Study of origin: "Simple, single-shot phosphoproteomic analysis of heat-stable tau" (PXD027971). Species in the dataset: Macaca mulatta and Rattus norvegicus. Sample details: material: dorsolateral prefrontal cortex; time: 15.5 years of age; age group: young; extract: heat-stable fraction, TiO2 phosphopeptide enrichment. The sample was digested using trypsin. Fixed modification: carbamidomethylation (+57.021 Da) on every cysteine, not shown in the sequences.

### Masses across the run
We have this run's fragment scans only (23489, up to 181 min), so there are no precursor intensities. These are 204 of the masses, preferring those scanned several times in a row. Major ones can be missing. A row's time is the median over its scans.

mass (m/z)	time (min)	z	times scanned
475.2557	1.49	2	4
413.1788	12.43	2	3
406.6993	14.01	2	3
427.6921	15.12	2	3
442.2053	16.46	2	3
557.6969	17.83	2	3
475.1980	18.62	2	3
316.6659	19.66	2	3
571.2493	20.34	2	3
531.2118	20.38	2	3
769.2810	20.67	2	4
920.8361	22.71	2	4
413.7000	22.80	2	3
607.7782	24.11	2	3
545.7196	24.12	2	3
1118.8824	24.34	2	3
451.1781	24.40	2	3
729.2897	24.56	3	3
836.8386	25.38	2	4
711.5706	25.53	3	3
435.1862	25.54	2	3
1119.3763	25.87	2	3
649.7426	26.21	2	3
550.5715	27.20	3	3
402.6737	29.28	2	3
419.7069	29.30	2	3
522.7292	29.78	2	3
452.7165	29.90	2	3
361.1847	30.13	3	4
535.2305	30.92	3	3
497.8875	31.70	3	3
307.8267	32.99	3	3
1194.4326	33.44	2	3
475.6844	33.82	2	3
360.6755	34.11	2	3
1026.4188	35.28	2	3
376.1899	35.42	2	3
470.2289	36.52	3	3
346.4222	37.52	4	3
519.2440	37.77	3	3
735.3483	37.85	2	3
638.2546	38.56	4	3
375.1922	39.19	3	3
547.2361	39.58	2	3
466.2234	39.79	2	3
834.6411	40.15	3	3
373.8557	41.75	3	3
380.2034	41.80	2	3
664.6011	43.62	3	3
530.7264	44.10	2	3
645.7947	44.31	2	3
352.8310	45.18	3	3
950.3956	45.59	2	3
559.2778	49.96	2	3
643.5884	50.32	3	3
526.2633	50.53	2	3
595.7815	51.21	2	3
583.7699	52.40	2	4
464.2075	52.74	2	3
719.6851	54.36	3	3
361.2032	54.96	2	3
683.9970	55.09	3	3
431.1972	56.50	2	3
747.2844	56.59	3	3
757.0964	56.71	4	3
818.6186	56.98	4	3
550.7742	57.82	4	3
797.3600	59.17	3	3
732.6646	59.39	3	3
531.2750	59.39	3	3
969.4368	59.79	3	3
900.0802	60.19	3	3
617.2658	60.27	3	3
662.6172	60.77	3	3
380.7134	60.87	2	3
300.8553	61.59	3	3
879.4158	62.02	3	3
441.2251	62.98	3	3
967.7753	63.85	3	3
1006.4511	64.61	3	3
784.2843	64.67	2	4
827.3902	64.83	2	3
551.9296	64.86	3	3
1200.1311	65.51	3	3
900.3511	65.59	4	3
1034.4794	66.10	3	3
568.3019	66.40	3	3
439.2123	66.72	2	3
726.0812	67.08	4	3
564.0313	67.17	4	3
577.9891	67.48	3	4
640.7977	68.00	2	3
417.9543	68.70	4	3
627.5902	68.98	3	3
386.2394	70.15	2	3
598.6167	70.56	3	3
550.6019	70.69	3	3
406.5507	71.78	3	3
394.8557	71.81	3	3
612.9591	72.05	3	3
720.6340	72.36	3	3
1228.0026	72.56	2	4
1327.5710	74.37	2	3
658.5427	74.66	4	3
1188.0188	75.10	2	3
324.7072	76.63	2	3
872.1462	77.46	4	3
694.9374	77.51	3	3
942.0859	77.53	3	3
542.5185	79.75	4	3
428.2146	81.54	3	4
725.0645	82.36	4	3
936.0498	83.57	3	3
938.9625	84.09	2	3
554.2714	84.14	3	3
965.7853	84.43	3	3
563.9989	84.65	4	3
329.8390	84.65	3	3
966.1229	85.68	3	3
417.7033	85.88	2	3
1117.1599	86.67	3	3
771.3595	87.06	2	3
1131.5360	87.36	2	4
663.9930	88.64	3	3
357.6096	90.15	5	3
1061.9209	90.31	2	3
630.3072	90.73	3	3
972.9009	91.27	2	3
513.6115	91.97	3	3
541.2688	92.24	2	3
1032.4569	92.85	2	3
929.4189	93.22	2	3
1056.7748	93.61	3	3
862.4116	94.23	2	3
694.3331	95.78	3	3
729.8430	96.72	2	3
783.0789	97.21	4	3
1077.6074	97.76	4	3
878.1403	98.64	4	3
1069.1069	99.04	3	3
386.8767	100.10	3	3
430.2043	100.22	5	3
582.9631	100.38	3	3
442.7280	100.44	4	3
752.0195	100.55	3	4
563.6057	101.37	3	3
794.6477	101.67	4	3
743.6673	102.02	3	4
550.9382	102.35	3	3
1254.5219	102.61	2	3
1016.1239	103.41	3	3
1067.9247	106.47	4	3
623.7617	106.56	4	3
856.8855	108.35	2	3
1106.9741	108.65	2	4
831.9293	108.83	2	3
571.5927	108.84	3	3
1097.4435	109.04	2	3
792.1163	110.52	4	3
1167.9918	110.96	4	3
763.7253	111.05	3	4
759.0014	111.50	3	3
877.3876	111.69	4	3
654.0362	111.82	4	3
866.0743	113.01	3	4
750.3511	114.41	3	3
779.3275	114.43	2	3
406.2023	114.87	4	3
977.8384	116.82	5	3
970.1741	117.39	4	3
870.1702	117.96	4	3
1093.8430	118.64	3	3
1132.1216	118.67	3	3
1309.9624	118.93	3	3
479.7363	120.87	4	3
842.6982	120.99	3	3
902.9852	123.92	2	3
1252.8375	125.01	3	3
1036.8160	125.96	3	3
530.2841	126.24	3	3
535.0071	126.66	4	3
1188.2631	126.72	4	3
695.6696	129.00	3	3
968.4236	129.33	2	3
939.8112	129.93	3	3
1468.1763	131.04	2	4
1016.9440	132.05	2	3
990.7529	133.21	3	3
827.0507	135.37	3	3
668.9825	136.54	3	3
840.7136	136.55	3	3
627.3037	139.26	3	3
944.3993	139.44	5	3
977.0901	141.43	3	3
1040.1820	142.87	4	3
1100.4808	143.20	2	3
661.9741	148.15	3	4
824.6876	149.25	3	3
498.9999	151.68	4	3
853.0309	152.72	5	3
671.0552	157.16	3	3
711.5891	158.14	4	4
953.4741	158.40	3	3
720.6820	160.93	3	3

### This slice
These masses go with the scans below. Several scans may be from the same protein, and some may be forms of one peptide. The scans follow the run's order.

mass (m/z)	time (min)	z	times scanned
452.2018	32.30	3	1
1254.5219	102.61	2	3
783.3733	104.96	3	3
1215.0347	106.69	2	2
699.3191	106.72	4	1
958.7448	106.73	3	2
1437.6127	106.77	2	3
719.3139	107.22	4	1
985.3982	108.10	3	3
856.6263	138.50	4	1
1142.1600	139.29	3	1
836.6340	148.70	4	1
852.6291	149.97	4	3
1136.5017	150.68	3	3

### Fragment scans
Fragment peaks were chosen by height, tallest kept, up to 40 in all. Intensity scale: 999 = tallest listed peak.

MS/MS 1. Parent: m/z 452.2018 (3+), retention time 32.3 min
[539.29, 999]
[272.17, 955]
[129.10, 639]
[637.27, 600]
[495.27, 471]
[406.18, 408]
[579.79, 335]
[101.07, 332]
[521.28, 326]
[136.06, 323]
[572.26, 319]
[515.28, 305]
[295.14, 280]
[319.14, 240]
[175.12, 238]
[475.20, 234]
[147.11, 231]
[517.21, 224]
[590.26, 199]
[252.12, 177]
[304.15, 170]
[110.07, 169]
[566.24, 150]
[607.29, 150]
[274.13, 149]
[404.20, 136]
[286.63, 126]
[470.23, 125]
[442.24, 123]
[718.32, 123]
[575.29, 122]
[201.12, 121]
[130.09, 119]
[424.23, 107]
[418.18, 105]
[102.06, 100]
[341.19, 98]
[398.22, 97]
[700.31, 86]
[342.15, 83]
Fragment matches: immonium Q at 101.07, immonium H at 110.07, y1 at 175.12, b6++ at 252.12, y2 at 272.17, b3-H2O at 274.13, b7-H2O++ at 286.63, y5++ at 319.14, y3-H3PO4 at 341.19, b5 at 406.18, y4-H3PO4 at 442.24, y8++ at 475.20, y5-H3PO4 at 539.29, b7-H2O at 572.26, b7 at 590.26, y5 at 637.27, b8-H2O at 700.31, b8 at 718.32
Top candidate: GPHGGPSQPTS[Phospho]PR (98%)
Source protein: Bassoon presynaptic cytomatrix protein (BSN, F7G7A7)

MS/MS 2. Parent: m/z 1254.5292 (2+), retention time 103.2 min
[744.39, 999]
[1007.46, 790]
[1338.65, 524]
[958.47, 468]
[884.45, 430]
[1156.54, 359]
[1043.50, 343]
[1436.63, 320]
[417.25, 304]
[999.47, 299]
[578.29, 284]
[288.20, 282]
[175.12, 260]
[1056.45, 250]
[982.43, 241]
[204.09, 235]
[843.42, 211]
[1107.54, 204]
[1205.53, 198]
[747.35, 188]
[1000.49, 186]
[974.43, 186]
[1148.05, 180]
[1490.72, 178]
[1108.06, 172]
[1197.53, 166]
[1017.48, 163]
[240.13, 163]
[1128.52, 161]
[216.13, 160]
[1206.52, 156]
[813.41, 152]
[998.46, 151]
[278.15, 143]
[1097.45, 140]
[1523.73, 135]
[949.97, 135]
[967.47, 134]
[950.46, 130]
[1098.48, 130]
Fragment matches: y1 at 175.12, b2 at 216.13, y2 at 288.20, y3 at 417.25, y6 at 744.39, y7-H3PO4 at 813.41, y8-H3PO4 at 884.45, b9-H3PO4 at 974.43, y8 at 982.43, y9-H3PO4 at 999.47, y18-H3PO4++ at 1007.46, y18++ at 1056.45, y9 at 1097.45, y10-H3PO4 at 1128.52, precursor-H3PO4++ at 1205.53, y12-H3PO4 at 1338.65, y12 at 1436.63
Top candidate: SKT[Phospho]PPSNLS[Phospho]PIEDAS[Phospho]PTEELR (85%); alternatively SKT[Phospho]PPS[Phospho]NLSPIEDAS[Phospho]PTEELR (5%); alternatively S[Phospho]KTPPSNLS[Phospho]PIEDAS[Phospho]PTEELR (5%)
Source protein: Bassoon presynaptic cytomatrix protein (BSN, F7G7A7)

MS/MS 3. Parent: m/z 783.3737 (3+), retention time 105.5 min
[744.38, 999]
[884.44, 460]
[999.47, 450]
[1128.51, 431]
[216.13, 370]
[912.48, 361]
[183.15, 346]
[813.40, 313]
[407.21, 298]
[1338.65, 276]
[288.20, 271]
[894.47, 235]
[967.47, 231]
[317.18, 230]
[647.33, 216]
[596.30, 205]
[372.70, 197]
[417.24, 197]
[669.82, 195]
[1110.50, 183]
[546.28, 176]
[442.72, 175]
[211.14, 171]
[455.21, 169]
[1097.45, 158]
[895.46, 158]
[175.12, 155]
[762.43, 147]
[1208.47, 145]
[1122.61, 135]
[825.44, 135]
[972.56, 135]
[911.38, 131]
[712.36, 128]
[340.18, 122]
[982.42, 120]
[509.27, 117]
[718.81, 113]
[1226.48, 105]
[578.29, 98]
Compared with scan 2, this peptide measures about 159.94 Da lighter. Recurring here: scan 2's b2, y1, y2, y3, y6, y8 and y9.
Fragment matches: y1 at 175.12, int PI-CO at 183.15, int PI at 211.14, b2 at 216.13, y2 at 288.20, b3 at 317.18, int PIE at 340.18, y6++ at 372.70, y7-H3PO4++ at 407.21, y3 at 417.24, y8-H3PO4++ at 442.72, int PIED at 455.21, int PPSNL at 509.27, y4 at 546.28, int PPSNLS at 596.30, y5 at 647.33, y12-H3PO4++ at 669.82, b7 at 712.36, y12++ at 718.81, y6 at 744.38, y7-H3PO4 at 813.40, b8 at 825.44, y8-H3PO4 at 884.44, b9-H2O at 894.47, y7 at 911.38, b9 at 912.48, y18-H3PO4++ at 967.47, y8 at 982.42, y9-H3PO4 at 999.47, y9 at 1097.45, b11 at 1122.61, y10-H3PO4 at 1128.51, y10-H2O at 1208.47, y10 at 1226.48, y12-H3PO4 at 1338.65
Top candidate: SKTPPSNLSPIEDAS[Phospho]PTEELR (99%)
Source protein: Bassoon presynaptic cytomatrix protein (BSN, F7G7A7)

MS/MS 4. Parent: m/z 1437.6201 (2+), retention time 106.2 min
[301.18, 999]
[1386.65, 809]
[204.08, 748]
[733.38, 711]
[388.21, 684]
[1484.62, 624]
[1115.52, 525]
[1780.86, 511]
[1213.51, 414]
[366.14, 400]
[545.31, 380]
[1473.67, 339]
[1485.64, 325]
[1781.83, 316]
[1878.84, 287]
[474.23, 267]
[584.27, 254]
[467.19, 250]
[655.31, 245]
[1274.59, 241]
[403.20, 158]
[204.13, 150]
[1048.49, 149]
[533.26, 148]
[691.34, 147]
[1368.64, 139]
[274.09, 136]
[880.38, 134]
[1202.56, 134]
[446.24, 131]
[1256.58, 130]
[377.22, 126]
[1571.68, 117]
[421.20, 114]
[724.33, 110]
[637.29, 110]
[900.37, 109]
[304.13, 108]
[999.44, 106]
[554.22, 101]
Fragment matches: y2 at 204.13, y3 at 301.18, b3-H2O at 304.13, y4 at 388.21, int SYVA at 421.20, b4-H2O at 467.19, b5 at 584.27, b6-H2O at 637.29, b6 at 655.31, b7-H2O at 724.33, y7 at 733.38, y8 at 900.37, y11-H3PO4 at 1115.52, y12-H3PO4 at 1202.56, y11 at 1213.51, y14-H3PO4 at 1386.65, y15-H3PO4 at 1473.67, y14 at 1484.62, y15 at 1571.68, y18-H3PO4 at 1780.86, y18 at 1878.84
Top candidate: AYSYVASSS[Phospho]PPLSPSSPSES[Phospho]PTFSPGK (55%); alternatively AYSYVAS[Phospho]SSPPLSPSSPSES[Phospho]PTFSPGK (20%); alternatively AYSYVASS[Phospho]SPPLSPSSPSES[Phospho]PTFSPGK (10%)
Source protein: Bassoon presynaptic cytomatrix protein (BSN, F7G7A7)

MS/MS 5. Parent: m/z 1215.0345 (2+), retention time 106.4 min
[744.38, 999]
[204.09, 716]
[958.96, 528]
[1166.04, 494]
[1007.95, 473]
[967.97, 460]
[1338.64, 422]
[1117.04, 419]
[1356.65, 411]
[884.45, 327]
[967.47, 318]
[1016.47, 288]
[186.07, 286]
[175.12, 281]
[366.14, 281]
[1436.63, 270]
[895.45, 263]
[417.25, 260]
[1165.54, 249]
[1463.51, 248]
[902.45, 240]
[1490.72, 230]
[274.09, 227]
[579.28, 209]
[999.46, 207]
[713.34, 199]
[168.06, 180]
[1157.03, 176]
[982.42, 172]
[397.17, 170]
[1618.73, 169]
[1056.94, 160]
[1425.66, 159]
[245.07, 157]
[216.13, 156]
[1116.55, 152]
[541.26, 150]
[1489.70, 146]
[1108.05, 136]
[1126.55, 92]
Fragment matches: y1 at 175.12, b2 at 216.13, int ED at 245.07, y3 at 417.25, y13-H3PO4++ at 713.34, y6 at 744.38, y8-H3PO4 at 884.45, y18-H3PO4++ at 967.47, y18-H3PO4++ M+1 at 967.97, y8 at 982.42, y9-H3PO4 at 999.46, y18-NH3++ at 1007.95, y18++ at 1016.47, precursor-H3PO4++ at 1165.54, precursor-H3PO4++ M+1 at 1166.04, y12-H3PO4 at 1338.64, y13-H3PO4 at 1425.66, y12 at 1436.63, y14-H2O at 1618.73
Top candidate: SKT[Phospho]PPSNLSPIEDAS[Phospho]PTEELR at M+1 (70%); alternatively S[Phospho]KTPPSNLSPIEDAS[Phospho]PTEELR at M+1 (15%)
Source protein: Bassoon presynaptic cytomatrix protein (BSN, F7G7A7)

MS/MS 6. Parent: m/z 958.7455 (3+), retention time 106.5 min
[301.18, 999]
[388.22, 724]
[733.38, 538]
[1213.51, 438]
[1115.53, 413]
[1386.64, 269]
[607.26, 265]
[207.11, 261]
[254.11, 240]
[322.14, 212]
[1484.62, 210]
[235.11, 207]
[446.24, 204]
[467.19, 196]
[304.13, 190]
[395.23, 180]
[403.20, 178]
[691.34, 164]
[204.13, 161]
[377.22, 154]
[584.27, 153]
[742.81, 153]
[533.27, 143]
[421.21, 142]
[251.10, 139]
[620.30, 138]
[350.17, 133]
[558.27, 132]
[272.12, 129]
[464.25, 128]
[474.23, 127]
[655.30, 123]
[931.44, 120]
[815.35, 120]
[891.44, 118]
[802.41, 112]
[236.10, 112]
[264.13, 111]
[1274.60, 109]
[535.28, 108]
Fragment matches: y2 at 204.13, a2 at 207.11, b2 at 235.11, int YS at 251.10, int SPS-H2O at 254.11, int SPS at 272.12, y3 at 301.18, b3-H2O at 304.13, b3 at 322.14, int SYV at 350.17, y4 at 388.22, int PPLS at 395.23, int SYVA at 421.21, b4-H2O at 467.19, y5 at 535.28, y11-H3PO4++ at 558.27, b5 at 584.27, y11++ at 607.26, b6 at 655.30, y7 at 733.38, y14++ at 742.81, y8-H3PO4 at 802.41, y11-H3PO4 at 1115.53, y11 at 1213.51, y14-H3PO4 at 1386.64, y14 at 1484.62
Top candidate: AYSYVASSS[Phospho]PPLSPSSPSES[Phospho]PTFSPGK (50%); alternatively AYSYVASSSPPLS[Phospho]PSSPSES[Phospho]PTFSPGK (25%); alternatively AYSYVASS[Phospho]SPPLSPSSPSES[Phospho]PTFSPGK (15%); alternatively AYSYVAS[Phospho]SSPPLSPSSPSES[Phospho]PTFSPGK (5%)
Source protein: Bassoon presynaptic cytomatrix protein (BSN, F7G7A7)

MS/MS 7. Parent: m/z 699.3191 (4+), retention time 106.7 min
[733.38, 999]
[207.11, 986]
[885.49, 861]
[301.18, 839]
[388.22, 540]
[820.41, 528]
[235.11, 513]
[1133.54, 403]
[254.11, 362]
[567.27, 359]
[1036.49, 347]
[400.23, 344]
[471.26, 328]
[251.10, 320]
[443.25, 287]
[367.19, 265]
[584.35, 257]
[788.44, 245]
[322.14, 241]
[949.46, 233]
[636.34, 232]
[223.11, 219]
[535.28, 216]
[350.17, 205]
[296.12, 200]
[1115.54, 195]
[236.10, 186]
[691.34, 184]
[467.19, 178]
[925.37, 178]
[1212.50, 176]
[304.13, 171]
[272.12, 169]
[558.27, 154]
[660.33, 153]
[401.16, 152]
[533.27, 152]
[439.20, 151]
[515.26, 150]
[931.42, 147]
Fragment matches: a2 at 207.11, int YS-CO at 223.11, b2 at 235.11, int YS at 251.10, int SPS-H2O at 254.11, int SPS at 272.12, y3 at 301.18, b3-H2O at 304.13, b3 at 322.14, int SYV at 350.17, y7++ at 367.19, y4 at 388.22, int SPSE at 401.16, b4-H2O at 467.19, y5 at 535.28, y11-H2O++ at 558.27, y11++ at 567.27, y6 at 636.34, y7 at 733.38, y8 at 820.41, y9 at 949.46, y10 at 1036.49, y11 at 1133.54
Top candidate: AYSYVASSS[Phospho]PPLSPSSPSESPTFSPGK (35%); alternatively AYSYVASSSPPLS[Phospho]PSSPSESPTFSPGK (20%); alternatively AYSYVASSSPPLSPSS[Phospho]PSESPTFSPGK (15%); alternatively AYSYVAS[Phospho]SSPPLSPSSPSESPTFSPGK (10%)
Source protein: Bassoon presynaptic cytomatrix protein (BSN, F7G7A7), if the peptide is right

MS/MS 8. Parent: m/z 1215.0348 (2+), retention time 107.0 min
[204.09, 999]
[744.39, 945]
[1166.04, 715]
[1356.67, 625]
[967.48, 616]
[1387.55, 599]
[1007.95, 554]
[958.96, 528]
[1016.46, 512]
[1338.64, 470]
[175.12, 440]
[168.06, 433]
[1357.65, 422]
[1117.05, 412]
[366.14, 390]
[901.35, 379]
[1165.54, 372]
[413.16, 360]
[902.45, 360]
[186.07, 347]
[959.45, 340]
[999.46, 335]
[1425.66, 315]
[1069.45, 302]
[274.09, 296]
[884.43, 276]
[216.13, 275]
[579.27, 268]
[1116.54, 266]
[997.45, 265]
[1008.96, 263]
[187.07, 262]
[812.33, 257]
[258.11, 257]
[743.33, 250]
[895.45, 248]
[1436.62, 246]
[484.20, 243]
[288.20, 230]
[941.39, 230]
Fragment matches: y1 at 175.12, b2 at 216.13, y2 at 288.20, y6 at 744.39, y18-H3PO4++ at 967.48, y9-H3PO4 at 999.46, y18-NH3++ at 1007.95, y18++ at 1016.46, precursor-H3PO4++ at 1165.54, precursor-H3PO4++ M+1 at 1166.04, y12-H3PO4 at 1338.64, y12 at 1436.62
Top candidate: SKT[Phospho]PPSNLSPIEDAS[Phospho]PTEELR at M+1 (40%); alternatively SKT[Phospho]PPSNLS[Phospho]PIEDASPTEELR at M+1 (20%); alternatively S[Phospho]KTPPSNLSPIEDAS[Phospho]PTEELR at M+1 (15%); alternatively S[Phospho]KTPPSNLS[Phospho]PIEDASPTEELR at M+1 (5%)
Source protein: Bassoon presynaptic cytomatrix protein (BSN, F7G7A7)

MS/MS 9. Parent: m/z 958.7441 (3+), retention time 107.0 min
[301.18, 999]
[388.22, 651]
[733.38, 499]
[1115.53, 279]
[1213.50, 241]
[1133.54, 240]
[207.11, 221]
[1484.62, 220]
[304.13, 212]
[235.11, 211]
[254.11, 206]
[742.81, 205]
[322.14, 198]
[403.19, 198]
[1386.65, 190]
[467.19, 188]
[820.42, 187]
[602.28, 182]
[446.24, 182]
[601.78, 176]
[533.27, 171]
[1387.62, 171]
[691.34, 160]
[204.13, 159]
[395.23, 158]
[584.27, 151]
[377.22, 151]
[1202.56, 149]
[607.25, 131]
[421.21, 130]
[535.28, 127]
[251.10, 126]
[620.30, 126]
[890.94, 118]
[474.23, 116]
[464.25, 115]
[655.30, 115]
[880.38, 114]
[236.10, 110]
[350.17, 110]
Fragment matches: y2 at 204.13, a2 at 207.11, b2 at 235.11, int YS at 251.10, y3 at 301.18, b3-H2O at 304.13, b3 at 322.14, int SYV at 350.17, y4 at 388.22, int PPLS at 395.23, int SYVA at 421.21, b4-H2O at 467.19, y5 at 535.28, b5 at 584.27, y12-H3PO4++ at 601.78, y12-H3PO4++ M+1 at 602.28, y11++ at 607.25, b6 at 655.30, y7 at 733.38, y14++ at 742.81, y8 at 820.42, y18-H3PO4++ at 890.94, y11-H3PO4 at 1115.53, y12-H3PO4 at 1202.56, y11 at 1213.50, y14-H3PO4 at 1386.65, y14 at 1484.62
Top candidate: AYSYVASSS[Phospho]PPLSPSSPS[Phospho]ESPTFSPGK (50%); alternatively AYSYVASS[Phospho]SPPLSPSSPS[Phospho]ESPTFSPGK (15%); alternatively AYSYVASSS[Phospho]PPLSPSS[Phospho]PSESPTFSPGK (10%); alternatively AYSYVAS[Phospho]SSPPLSPSSPS[Phospho]ESPTFSPGK (10%)
Source protein: Bassoon presynaptic cytomatrix protein (BSN, F7G7A7)

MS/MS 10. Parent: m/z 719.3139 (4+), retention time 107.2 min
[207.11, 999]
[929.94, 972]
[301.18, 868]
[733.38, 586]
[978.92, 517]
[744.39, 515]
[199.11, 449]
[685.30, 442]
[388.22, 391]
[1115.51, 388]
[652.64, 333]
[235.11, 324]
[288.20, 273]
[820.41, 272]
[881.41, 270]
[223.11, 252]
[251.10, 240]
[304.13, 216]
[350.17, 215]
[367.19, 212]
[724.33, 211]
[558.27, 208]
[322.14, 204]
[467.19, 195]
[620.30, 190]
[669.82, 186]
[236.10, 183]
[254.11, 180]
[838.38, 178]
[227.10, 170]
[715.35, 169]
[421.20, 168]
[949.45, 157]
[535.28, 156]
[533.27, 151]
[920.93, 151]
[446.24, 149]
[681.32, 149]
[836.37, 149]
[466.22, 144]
Fragment matches: int PT at 199.11, a2 at 207.11, int YS-CO at 223.11, b2 at 235.11, int YS at 251.10, y3 at 301.18, b3-H2O at 304.13, b3 at 322.14, int SYV at 350.17, y7++ at 367.19, y4 at 388.22, int SYVA at 421.20, b4-H2O at 467.19, y5 at 535.28, y11-H3PO4++ at 558.27, b7-H2O at 724.33, y7 at 733.38, y8 at 820.41, y9 at 949.45
Top candidate: AYSYVASSS[Phospho]PPLSPSSPS[Phospho]ESPTFSPGK (25%); alternatively AYSYVASSSPPLS[Phospho]PSSPS[Phospho]ESPTFSPGK (20%); alternatively AYSYVASSSPPLSPSS[Phospho]PS[Phospho]ESPTFSPGK (15%); alternatively AYSYVAS[Phospho]SSPPLSPSSPS[Phospho]ESPTFSPGK (10%)
Source protein: Bassoon presynaptic cytomatrix protein (BSN, F7G7A7), if the peptide is right

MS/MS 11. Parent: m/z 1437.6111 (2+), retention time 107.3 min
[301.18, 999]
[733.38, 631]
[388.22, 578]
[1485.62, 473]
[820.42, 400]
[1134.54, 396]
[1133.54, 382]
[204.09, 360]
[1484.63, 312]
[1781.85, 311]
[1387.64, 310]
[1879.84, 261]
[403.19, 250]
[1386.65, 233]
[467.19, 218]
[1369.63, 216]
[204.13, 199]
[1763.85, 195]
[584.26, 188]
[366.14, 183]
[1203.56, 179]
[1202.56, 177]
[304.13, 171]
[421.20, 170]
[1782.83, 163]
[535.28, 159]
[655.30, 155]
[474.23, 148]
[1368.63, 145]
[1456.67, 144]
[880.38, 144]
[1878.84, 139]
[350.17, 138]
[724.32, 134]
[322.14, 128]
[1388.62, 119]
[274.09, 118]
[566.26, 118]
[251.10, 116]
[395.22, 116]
Fragment matches: y2 at 204.13, int YS at 251.10, y3 at 301.18, b3-H2O at 304.13, b3 at 322.14, int SYV at 350.17, y4 at 388.22, int PPLS at 395.22, int SYVA at 421.20, b4-H2O at 467.19, y5 at 535.28, b5-H2O at 566.26, b5 at 584.26, b6 at 655.30, b7-H2O at 724.32, y7 at 733.38, y8 at 820.42, y11 at 1133.54, y11 M+1 at 1134.54, y12-H3PO4 at 1202.56, y12-H3PO4 M+1 at 1203.56, y14-H3PO4 at 1386.65, y14-H3PO4 M+1 at 1387.64, precursor-H3PO4++ at 1388.62, y14 at 1484.63, y14 M+1 at 1485.62, y18 at 1878.84, y18 M+1 at 1879.84
Top candidate: AYSYVASSS[Phospho]PPLSPSS[Phospho]PSESPTFSPGK (55%); alternatively AYSYVAS[Phospho]SSPPLSPSS[Phospho]PSESPTFSPGK (15%); alternatively AYSYVASS[Phospho]SPPLSPSS[Phospho]PSESPTFSPGK (10%); alternatively AYSYVASSSPPLS[Phospho]PSS[Phospho]PSESPTFSPGK (10%)
Source protein: Bassoon presynaptic cytomatrix protein (BSN, F7G7A7)

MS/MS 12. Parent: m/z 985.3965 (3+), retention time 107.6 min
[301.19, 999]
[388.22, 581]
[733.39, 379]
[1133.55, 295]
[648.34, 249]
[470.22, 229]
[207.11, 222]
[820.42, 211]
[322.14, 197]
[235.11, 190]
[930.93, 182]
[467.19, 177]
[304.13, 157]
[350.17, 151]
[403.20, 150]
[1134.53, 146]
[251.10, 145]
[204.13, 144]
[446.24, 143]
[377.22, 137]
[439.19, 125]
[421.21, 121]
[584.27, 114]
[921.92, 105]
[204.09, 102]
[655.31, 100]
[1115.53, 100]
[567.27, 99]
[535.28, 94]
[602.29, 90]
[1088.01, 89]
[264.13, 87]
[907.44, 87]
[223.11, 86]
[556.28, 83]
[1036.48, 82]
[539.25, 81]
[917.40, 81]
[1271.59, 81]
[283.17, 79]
Fragment matches: y2 at 204.13, a2 at 207.11, int YS-CO at 223.11, b2 at 235.11, int YS at 251.10, y3-H2O at 283.17, y3 at 301.19, b3-H2O at 304.13, b3 at 322.14, int SYV at 350.17, y4 at 388.22, int SYVA at 421.21, b4-H2O at 467.19, y5 at 535.28, a5 at 556.28, y11++ at 567.27, b5 at 584.27, b6 at 655.31, y7 at 733.39, y8 at 820.42, y18-H3PO4++ at 930.93, y10 at 1036.48, y11-H2O at 1115.53, y11 at 1133.55
Top candidate: AYSYVASSS[Phospho]PPLS[Phospho]PSS[Phospho]PSESPTFSPGK (55%); alternatively AYSYVASSS[Phospho]PPLS[Phospho]PS[Phospho]SPSESPTFSPGK (15%); alternatively AYSYVASSS[Phospho]PPLSPS[Phospho]S[Phospho]PSESPTFSPGK (10%)
Source protein: Bassoon presynaptic cytomatrix protein (BSN, F7G7A7), if the peptide is right

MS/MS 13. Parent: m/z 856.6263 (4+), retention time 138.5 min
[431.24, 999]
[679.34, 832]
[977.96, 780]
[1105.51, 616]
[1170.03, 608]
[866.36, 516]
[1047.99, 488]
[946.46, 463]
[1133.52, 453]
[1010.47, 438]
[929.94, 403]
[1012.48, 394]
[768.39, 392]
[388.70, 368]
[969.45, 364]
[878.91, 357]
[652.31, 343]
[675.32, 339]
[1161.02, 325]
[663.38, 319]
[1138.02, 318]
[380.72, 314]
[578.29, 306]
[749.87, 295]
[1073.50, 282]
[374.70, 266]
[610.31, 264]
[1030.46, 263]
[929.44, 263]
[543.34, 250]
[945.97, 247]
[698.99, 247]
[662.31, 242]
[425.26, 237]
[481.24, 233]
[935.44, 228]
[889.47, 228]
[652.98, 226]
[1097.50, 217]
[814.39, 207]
Fragment matches: y3 at 425.26, b6 at 610.31, y16+++ at 652.31, b7-H3PO4 at 679.34, y12++ at 749.87, y13++ at 814.39, y14++ at 878.91, b9-H3PO4 at 889.47, y15++ at 929.44, y15++ M+1 at 929.94, y16-CH4SO++ at 945.97, y16-CH4SO++ M+1 at 946.46, y16++ at 977.96, y17-H3PO4++ at 1012.48, y8 at 1030.46, y18-H3PO4++ at 1047.99, y19-H3PO4++ at 1105.51, y20-H3PO4++ at 1170.03
Top candidate: TPPSNLS[Phospho]PIEDAS[Phospho]PTEELRQAAEM[Oxidation]EELHR (75%); alternatively T[Phospho]PPSNLSPIEDAS[Phospho]PTEELRQAAEM[Oxidation]EELHR (10%)
Source protein: Bassoon presynaptic cytomatrix protein (BSN, F7G7A7) (or a close relative)

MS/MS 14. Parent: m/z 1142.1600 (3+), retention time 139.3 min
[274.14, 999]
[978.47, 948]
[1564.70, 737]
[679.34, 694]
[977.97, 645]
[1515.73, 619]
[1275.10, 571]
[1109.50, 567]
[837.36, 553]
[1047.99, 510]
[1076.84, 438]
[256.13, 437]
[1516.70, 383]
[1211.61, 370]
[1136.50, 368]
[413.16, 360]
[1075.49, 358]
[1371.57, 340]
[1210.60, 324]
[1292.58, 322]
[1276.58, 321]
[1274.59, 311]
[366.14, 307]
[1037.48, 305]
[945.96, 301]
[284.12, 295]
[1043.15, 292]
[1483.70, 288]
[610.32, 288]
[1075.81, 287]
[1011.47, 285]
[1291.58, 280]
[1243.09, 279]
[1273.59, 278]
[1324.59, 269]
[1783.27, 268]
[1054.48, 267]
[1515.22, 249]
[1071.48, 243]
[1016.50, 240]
Fragment matches: b6 at 610.32, b7-H3PO4 at 679.34, y16-CH4SO++ at 945.96, y16++ at 977.97, y16++ M+1 at 978.47, y18-H3PO4++ at 1047.99, y22-H3PO4++ at 1275.10, b13-H3PO4 at 1371.57
Top candidate: TPPSNLS[Phospho]PIEDAS[Phospho]PTEELRQAAEM[Oxidation]EELHR at M+1 (35%); alternatively T[Phospho]PPSNLSPIEDAS[Phospho]PTEELRQAAEM[Oxidation]EELHR at M+1 (10%)
Source protein: Bassoon presynaptic cytomatrix protein (BSN, F7G7A7) (or a close relative), if the peptide is right

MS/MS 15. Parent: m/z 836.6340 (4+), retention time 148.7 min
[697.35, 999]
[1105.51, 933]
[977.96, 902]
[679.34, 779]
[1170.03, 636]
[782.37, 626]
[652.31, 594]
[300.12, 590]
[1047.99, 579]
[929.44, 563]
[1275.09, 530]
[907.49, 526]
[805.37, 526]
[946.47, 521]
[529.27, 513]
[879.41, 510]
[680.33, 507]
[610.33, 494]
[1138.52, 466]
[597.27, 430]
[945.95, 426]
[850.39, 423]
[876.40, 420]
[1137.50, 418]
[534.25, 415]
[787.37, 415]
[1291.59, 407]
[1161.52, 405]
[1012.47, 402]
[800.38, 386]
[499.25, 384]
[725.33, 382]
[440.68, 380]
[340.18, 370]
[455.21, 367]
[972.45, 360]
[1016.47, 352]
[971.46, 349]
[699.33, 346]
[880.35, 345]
Fragment matches: int PIED at 455.21, int PSNLS at 499.25, b6 at 610.33, y16+++ at 652.31, b7-H2O at 679.34, b7-NH3 at 680.33, b7 at 697.35, b9 at 907.49, y15++ at 929.44, y16++ at 977.96, y18-H3PO4++ at 1047.99, y19-H3PO4++ at 1105.51, y20-H3PO4++ at 1170.03, y22-H3PO4++ at 1275.09, b13-H3PO4 at 1291.59
Top candidate: TPPSNLSPIEDAS[Phospho]PTEELRQAAEM[Oxidation]EELHR (90%)
Source protein: Bassoon presynaptic cytomatrix protein (BSN, F7G7A7) (or a close relative)

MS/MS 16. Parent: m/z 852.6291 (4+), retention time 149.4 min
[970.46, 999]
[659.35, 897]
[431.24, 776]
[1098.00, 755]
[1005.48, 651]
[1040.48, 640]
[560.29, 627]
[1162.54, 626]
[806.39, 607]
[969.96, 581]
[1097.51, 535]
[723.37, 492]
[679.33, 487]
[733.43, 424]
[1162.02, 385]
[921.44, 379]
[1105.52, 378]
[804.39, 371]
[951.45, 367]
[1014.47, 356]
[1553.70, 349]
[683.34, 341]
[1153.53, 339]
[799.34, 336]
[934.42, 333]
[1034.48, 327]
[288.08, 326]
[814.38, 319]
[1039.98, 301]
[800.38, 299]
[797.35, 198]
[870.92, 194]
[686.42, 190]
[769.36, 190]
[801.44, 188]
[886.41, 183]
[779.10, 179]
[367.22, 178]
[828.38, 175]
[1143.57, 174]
Fragment matches: b7-H3PO4 at 679.33, y5 at 683.34, y6-NH3 at 797.35, y13++ at 806.39, y6 at 814.38, y14++ at 870.92, y15++ at 921.44, y16++ at 969.96, y16++ M+1 at 970.46, y8 at 1014.47, y18-H3PO4++ at 1039.98, y18-H3PO4++ M+1 at 1040.48, y19-H3PO4++ at 1097.51, y20-H3PO4++ at 1162.02
Top candidate: TPPSNLS[Phospho]PIEDAS[Phospho]PTEELRQAAEMEELHR (45%); alternatively T[Phospho]PPSNLSPIEDAS[Phospho]PTEELRQAAEMEELHR (30%); alternatively TPPS[Phospho]NLSPIEDAS[Phospho]PTEELRQAAEMEELHR (15%)
Source protein: Bassoon presynaptic cytomatrix protein (BSN, F7G7A7) (or a close relative)

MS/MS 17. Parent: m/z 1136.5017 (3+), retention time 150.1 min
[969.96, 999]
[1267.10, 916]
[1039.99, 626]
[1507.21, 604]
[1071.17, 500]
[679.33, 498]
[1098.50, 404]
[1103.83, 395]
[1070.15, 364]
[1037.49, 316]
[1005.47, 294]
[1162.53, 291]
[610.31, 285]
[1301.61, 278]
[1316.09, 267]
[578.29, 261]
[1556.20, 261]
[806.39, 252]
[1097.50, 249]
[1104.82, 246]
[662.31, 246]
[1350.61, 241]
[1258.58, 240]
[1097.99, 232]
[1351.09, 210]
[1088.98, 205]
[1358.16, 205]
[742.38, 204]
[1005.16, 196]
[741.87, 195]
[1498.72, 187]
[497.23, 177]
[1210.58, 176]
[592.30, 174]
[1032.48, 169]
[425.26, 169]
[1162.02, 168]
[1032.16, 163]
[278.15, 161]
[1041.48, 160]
Fragment matches: b3-H2O at 278.15, y3 at 425.26, b5 at 497.23, b6-H2O at 592.30, b6 at 610.31, b7-H3PO4 at 679.33, y12++ at 741.87, y12++ M+1 at 742.38, y13++ at 806.39, y16++ at 969.96, y18-H3PO4++ at 1039.99, y18++ at 1088.98, y19-H3PO4++ at 1097.50, precursor-H3PO4+++ at 1103.83, y20-H3PO4++ at 1162.02, y20-H3PO4++ M+1 at 1162.53, y22-H3PO4++ at 1267.10, y22++ at 1316.09, y23-H3PO4++ at 1350.61, y27-H3PO4++ at 1556.20
Top candidate: TPPSNLS[Phospho]PIEDAS[Phospho]PTEELRQAAEMEELHR (90%)
Source protein: Bassoon presynaptic cytomatrix protein (BSN, F7G7A7) (or a close relative)

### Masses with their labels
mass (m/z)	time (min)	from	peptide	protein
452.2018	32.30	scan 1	GPHGGPSQPTS[Phospho]PR	BSN
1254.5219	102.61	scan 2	SKT[Phospho]PPSNLS[Phospho]PIEDAS[Phospho]PTEELR (site uncertain)	BSN
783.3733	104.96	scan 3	SKTPPSNLSPIEDAS[Phospho]PTEELR	BSN
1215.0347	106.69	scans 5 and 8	SKT[Phospho]PPSNLSPIEDAS[Phospho]PTEELR at M+1 (site uncertain)	BSN
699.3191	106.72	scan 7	AYSYVASSS[Phospho]PPLSPSSPSESPTFSPGK (only a guess)	BSN, if the peptide is right
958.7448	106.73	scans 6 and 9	AYSYVASSS[Phospho]PPLSPSSPSES[Phospho]PTFSPGK (site uncertain)	BSN
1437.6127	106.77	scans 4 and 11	AYSYVASSS[Phospho]PPLSPSSPSES[Phospho]PTFSPGK (site uncertain)	BSN
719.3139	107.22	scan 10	AYSYVASSS[Phospho]PPLSPSSPS[Phospho]ESPTFSPGK (only a guess)	BSN, if the peptide is right
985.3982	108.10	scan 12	AYSYVASSS[Phospho]PPLS[Phospho]PSS[Phospho]PSESPTFSPGK (uncertain)	BSN, if the peptide is right
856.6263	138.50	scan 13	TPPSNLS[Phospho]PIEDAS[Phospho]PTEELRQAAEM[Oxidation]EELHR (site uncertain)	BSN (or a close relative)
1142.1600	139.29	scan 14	TPPSNLS[Phospho]PIEDAS[Phospho]PTEELRQAAEM[Oxidation]EELHR at M+1 (only a guess)	BSN (or a close relative), if the peptide is right
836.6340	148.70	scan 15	TPPSNLSPIEDAS[Phospho]PTEELRQAAEM[Oxidation]EELHR	BSN (or a close relative)
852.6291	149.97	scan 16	TPPSNLS[Phospho]PIEDAS[Phospho]PTEELRQAAEMEELHR (site uncertain)	BSN (or a close relative)
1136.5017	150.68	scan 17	TPPSNLS[Phospho]PIEDAS[Phospho]PTEELRQAAEMEELHR	BSN (or a close relative)

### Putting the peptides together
- Scans 1, 2, 3, 4, 5, 6, 8, 9, 11, 13, 15, 16 and 17: 4 peptides of Bassoon presynaptic cytomatrix protein (BSN, F7G7A7). These scans cover residues 870-900, 990-1002 and 1249-1275 of its 3722 residues. 1 of the peptides could also come from a close relative. Scans 7, 10, 12 and 14 may belong here too.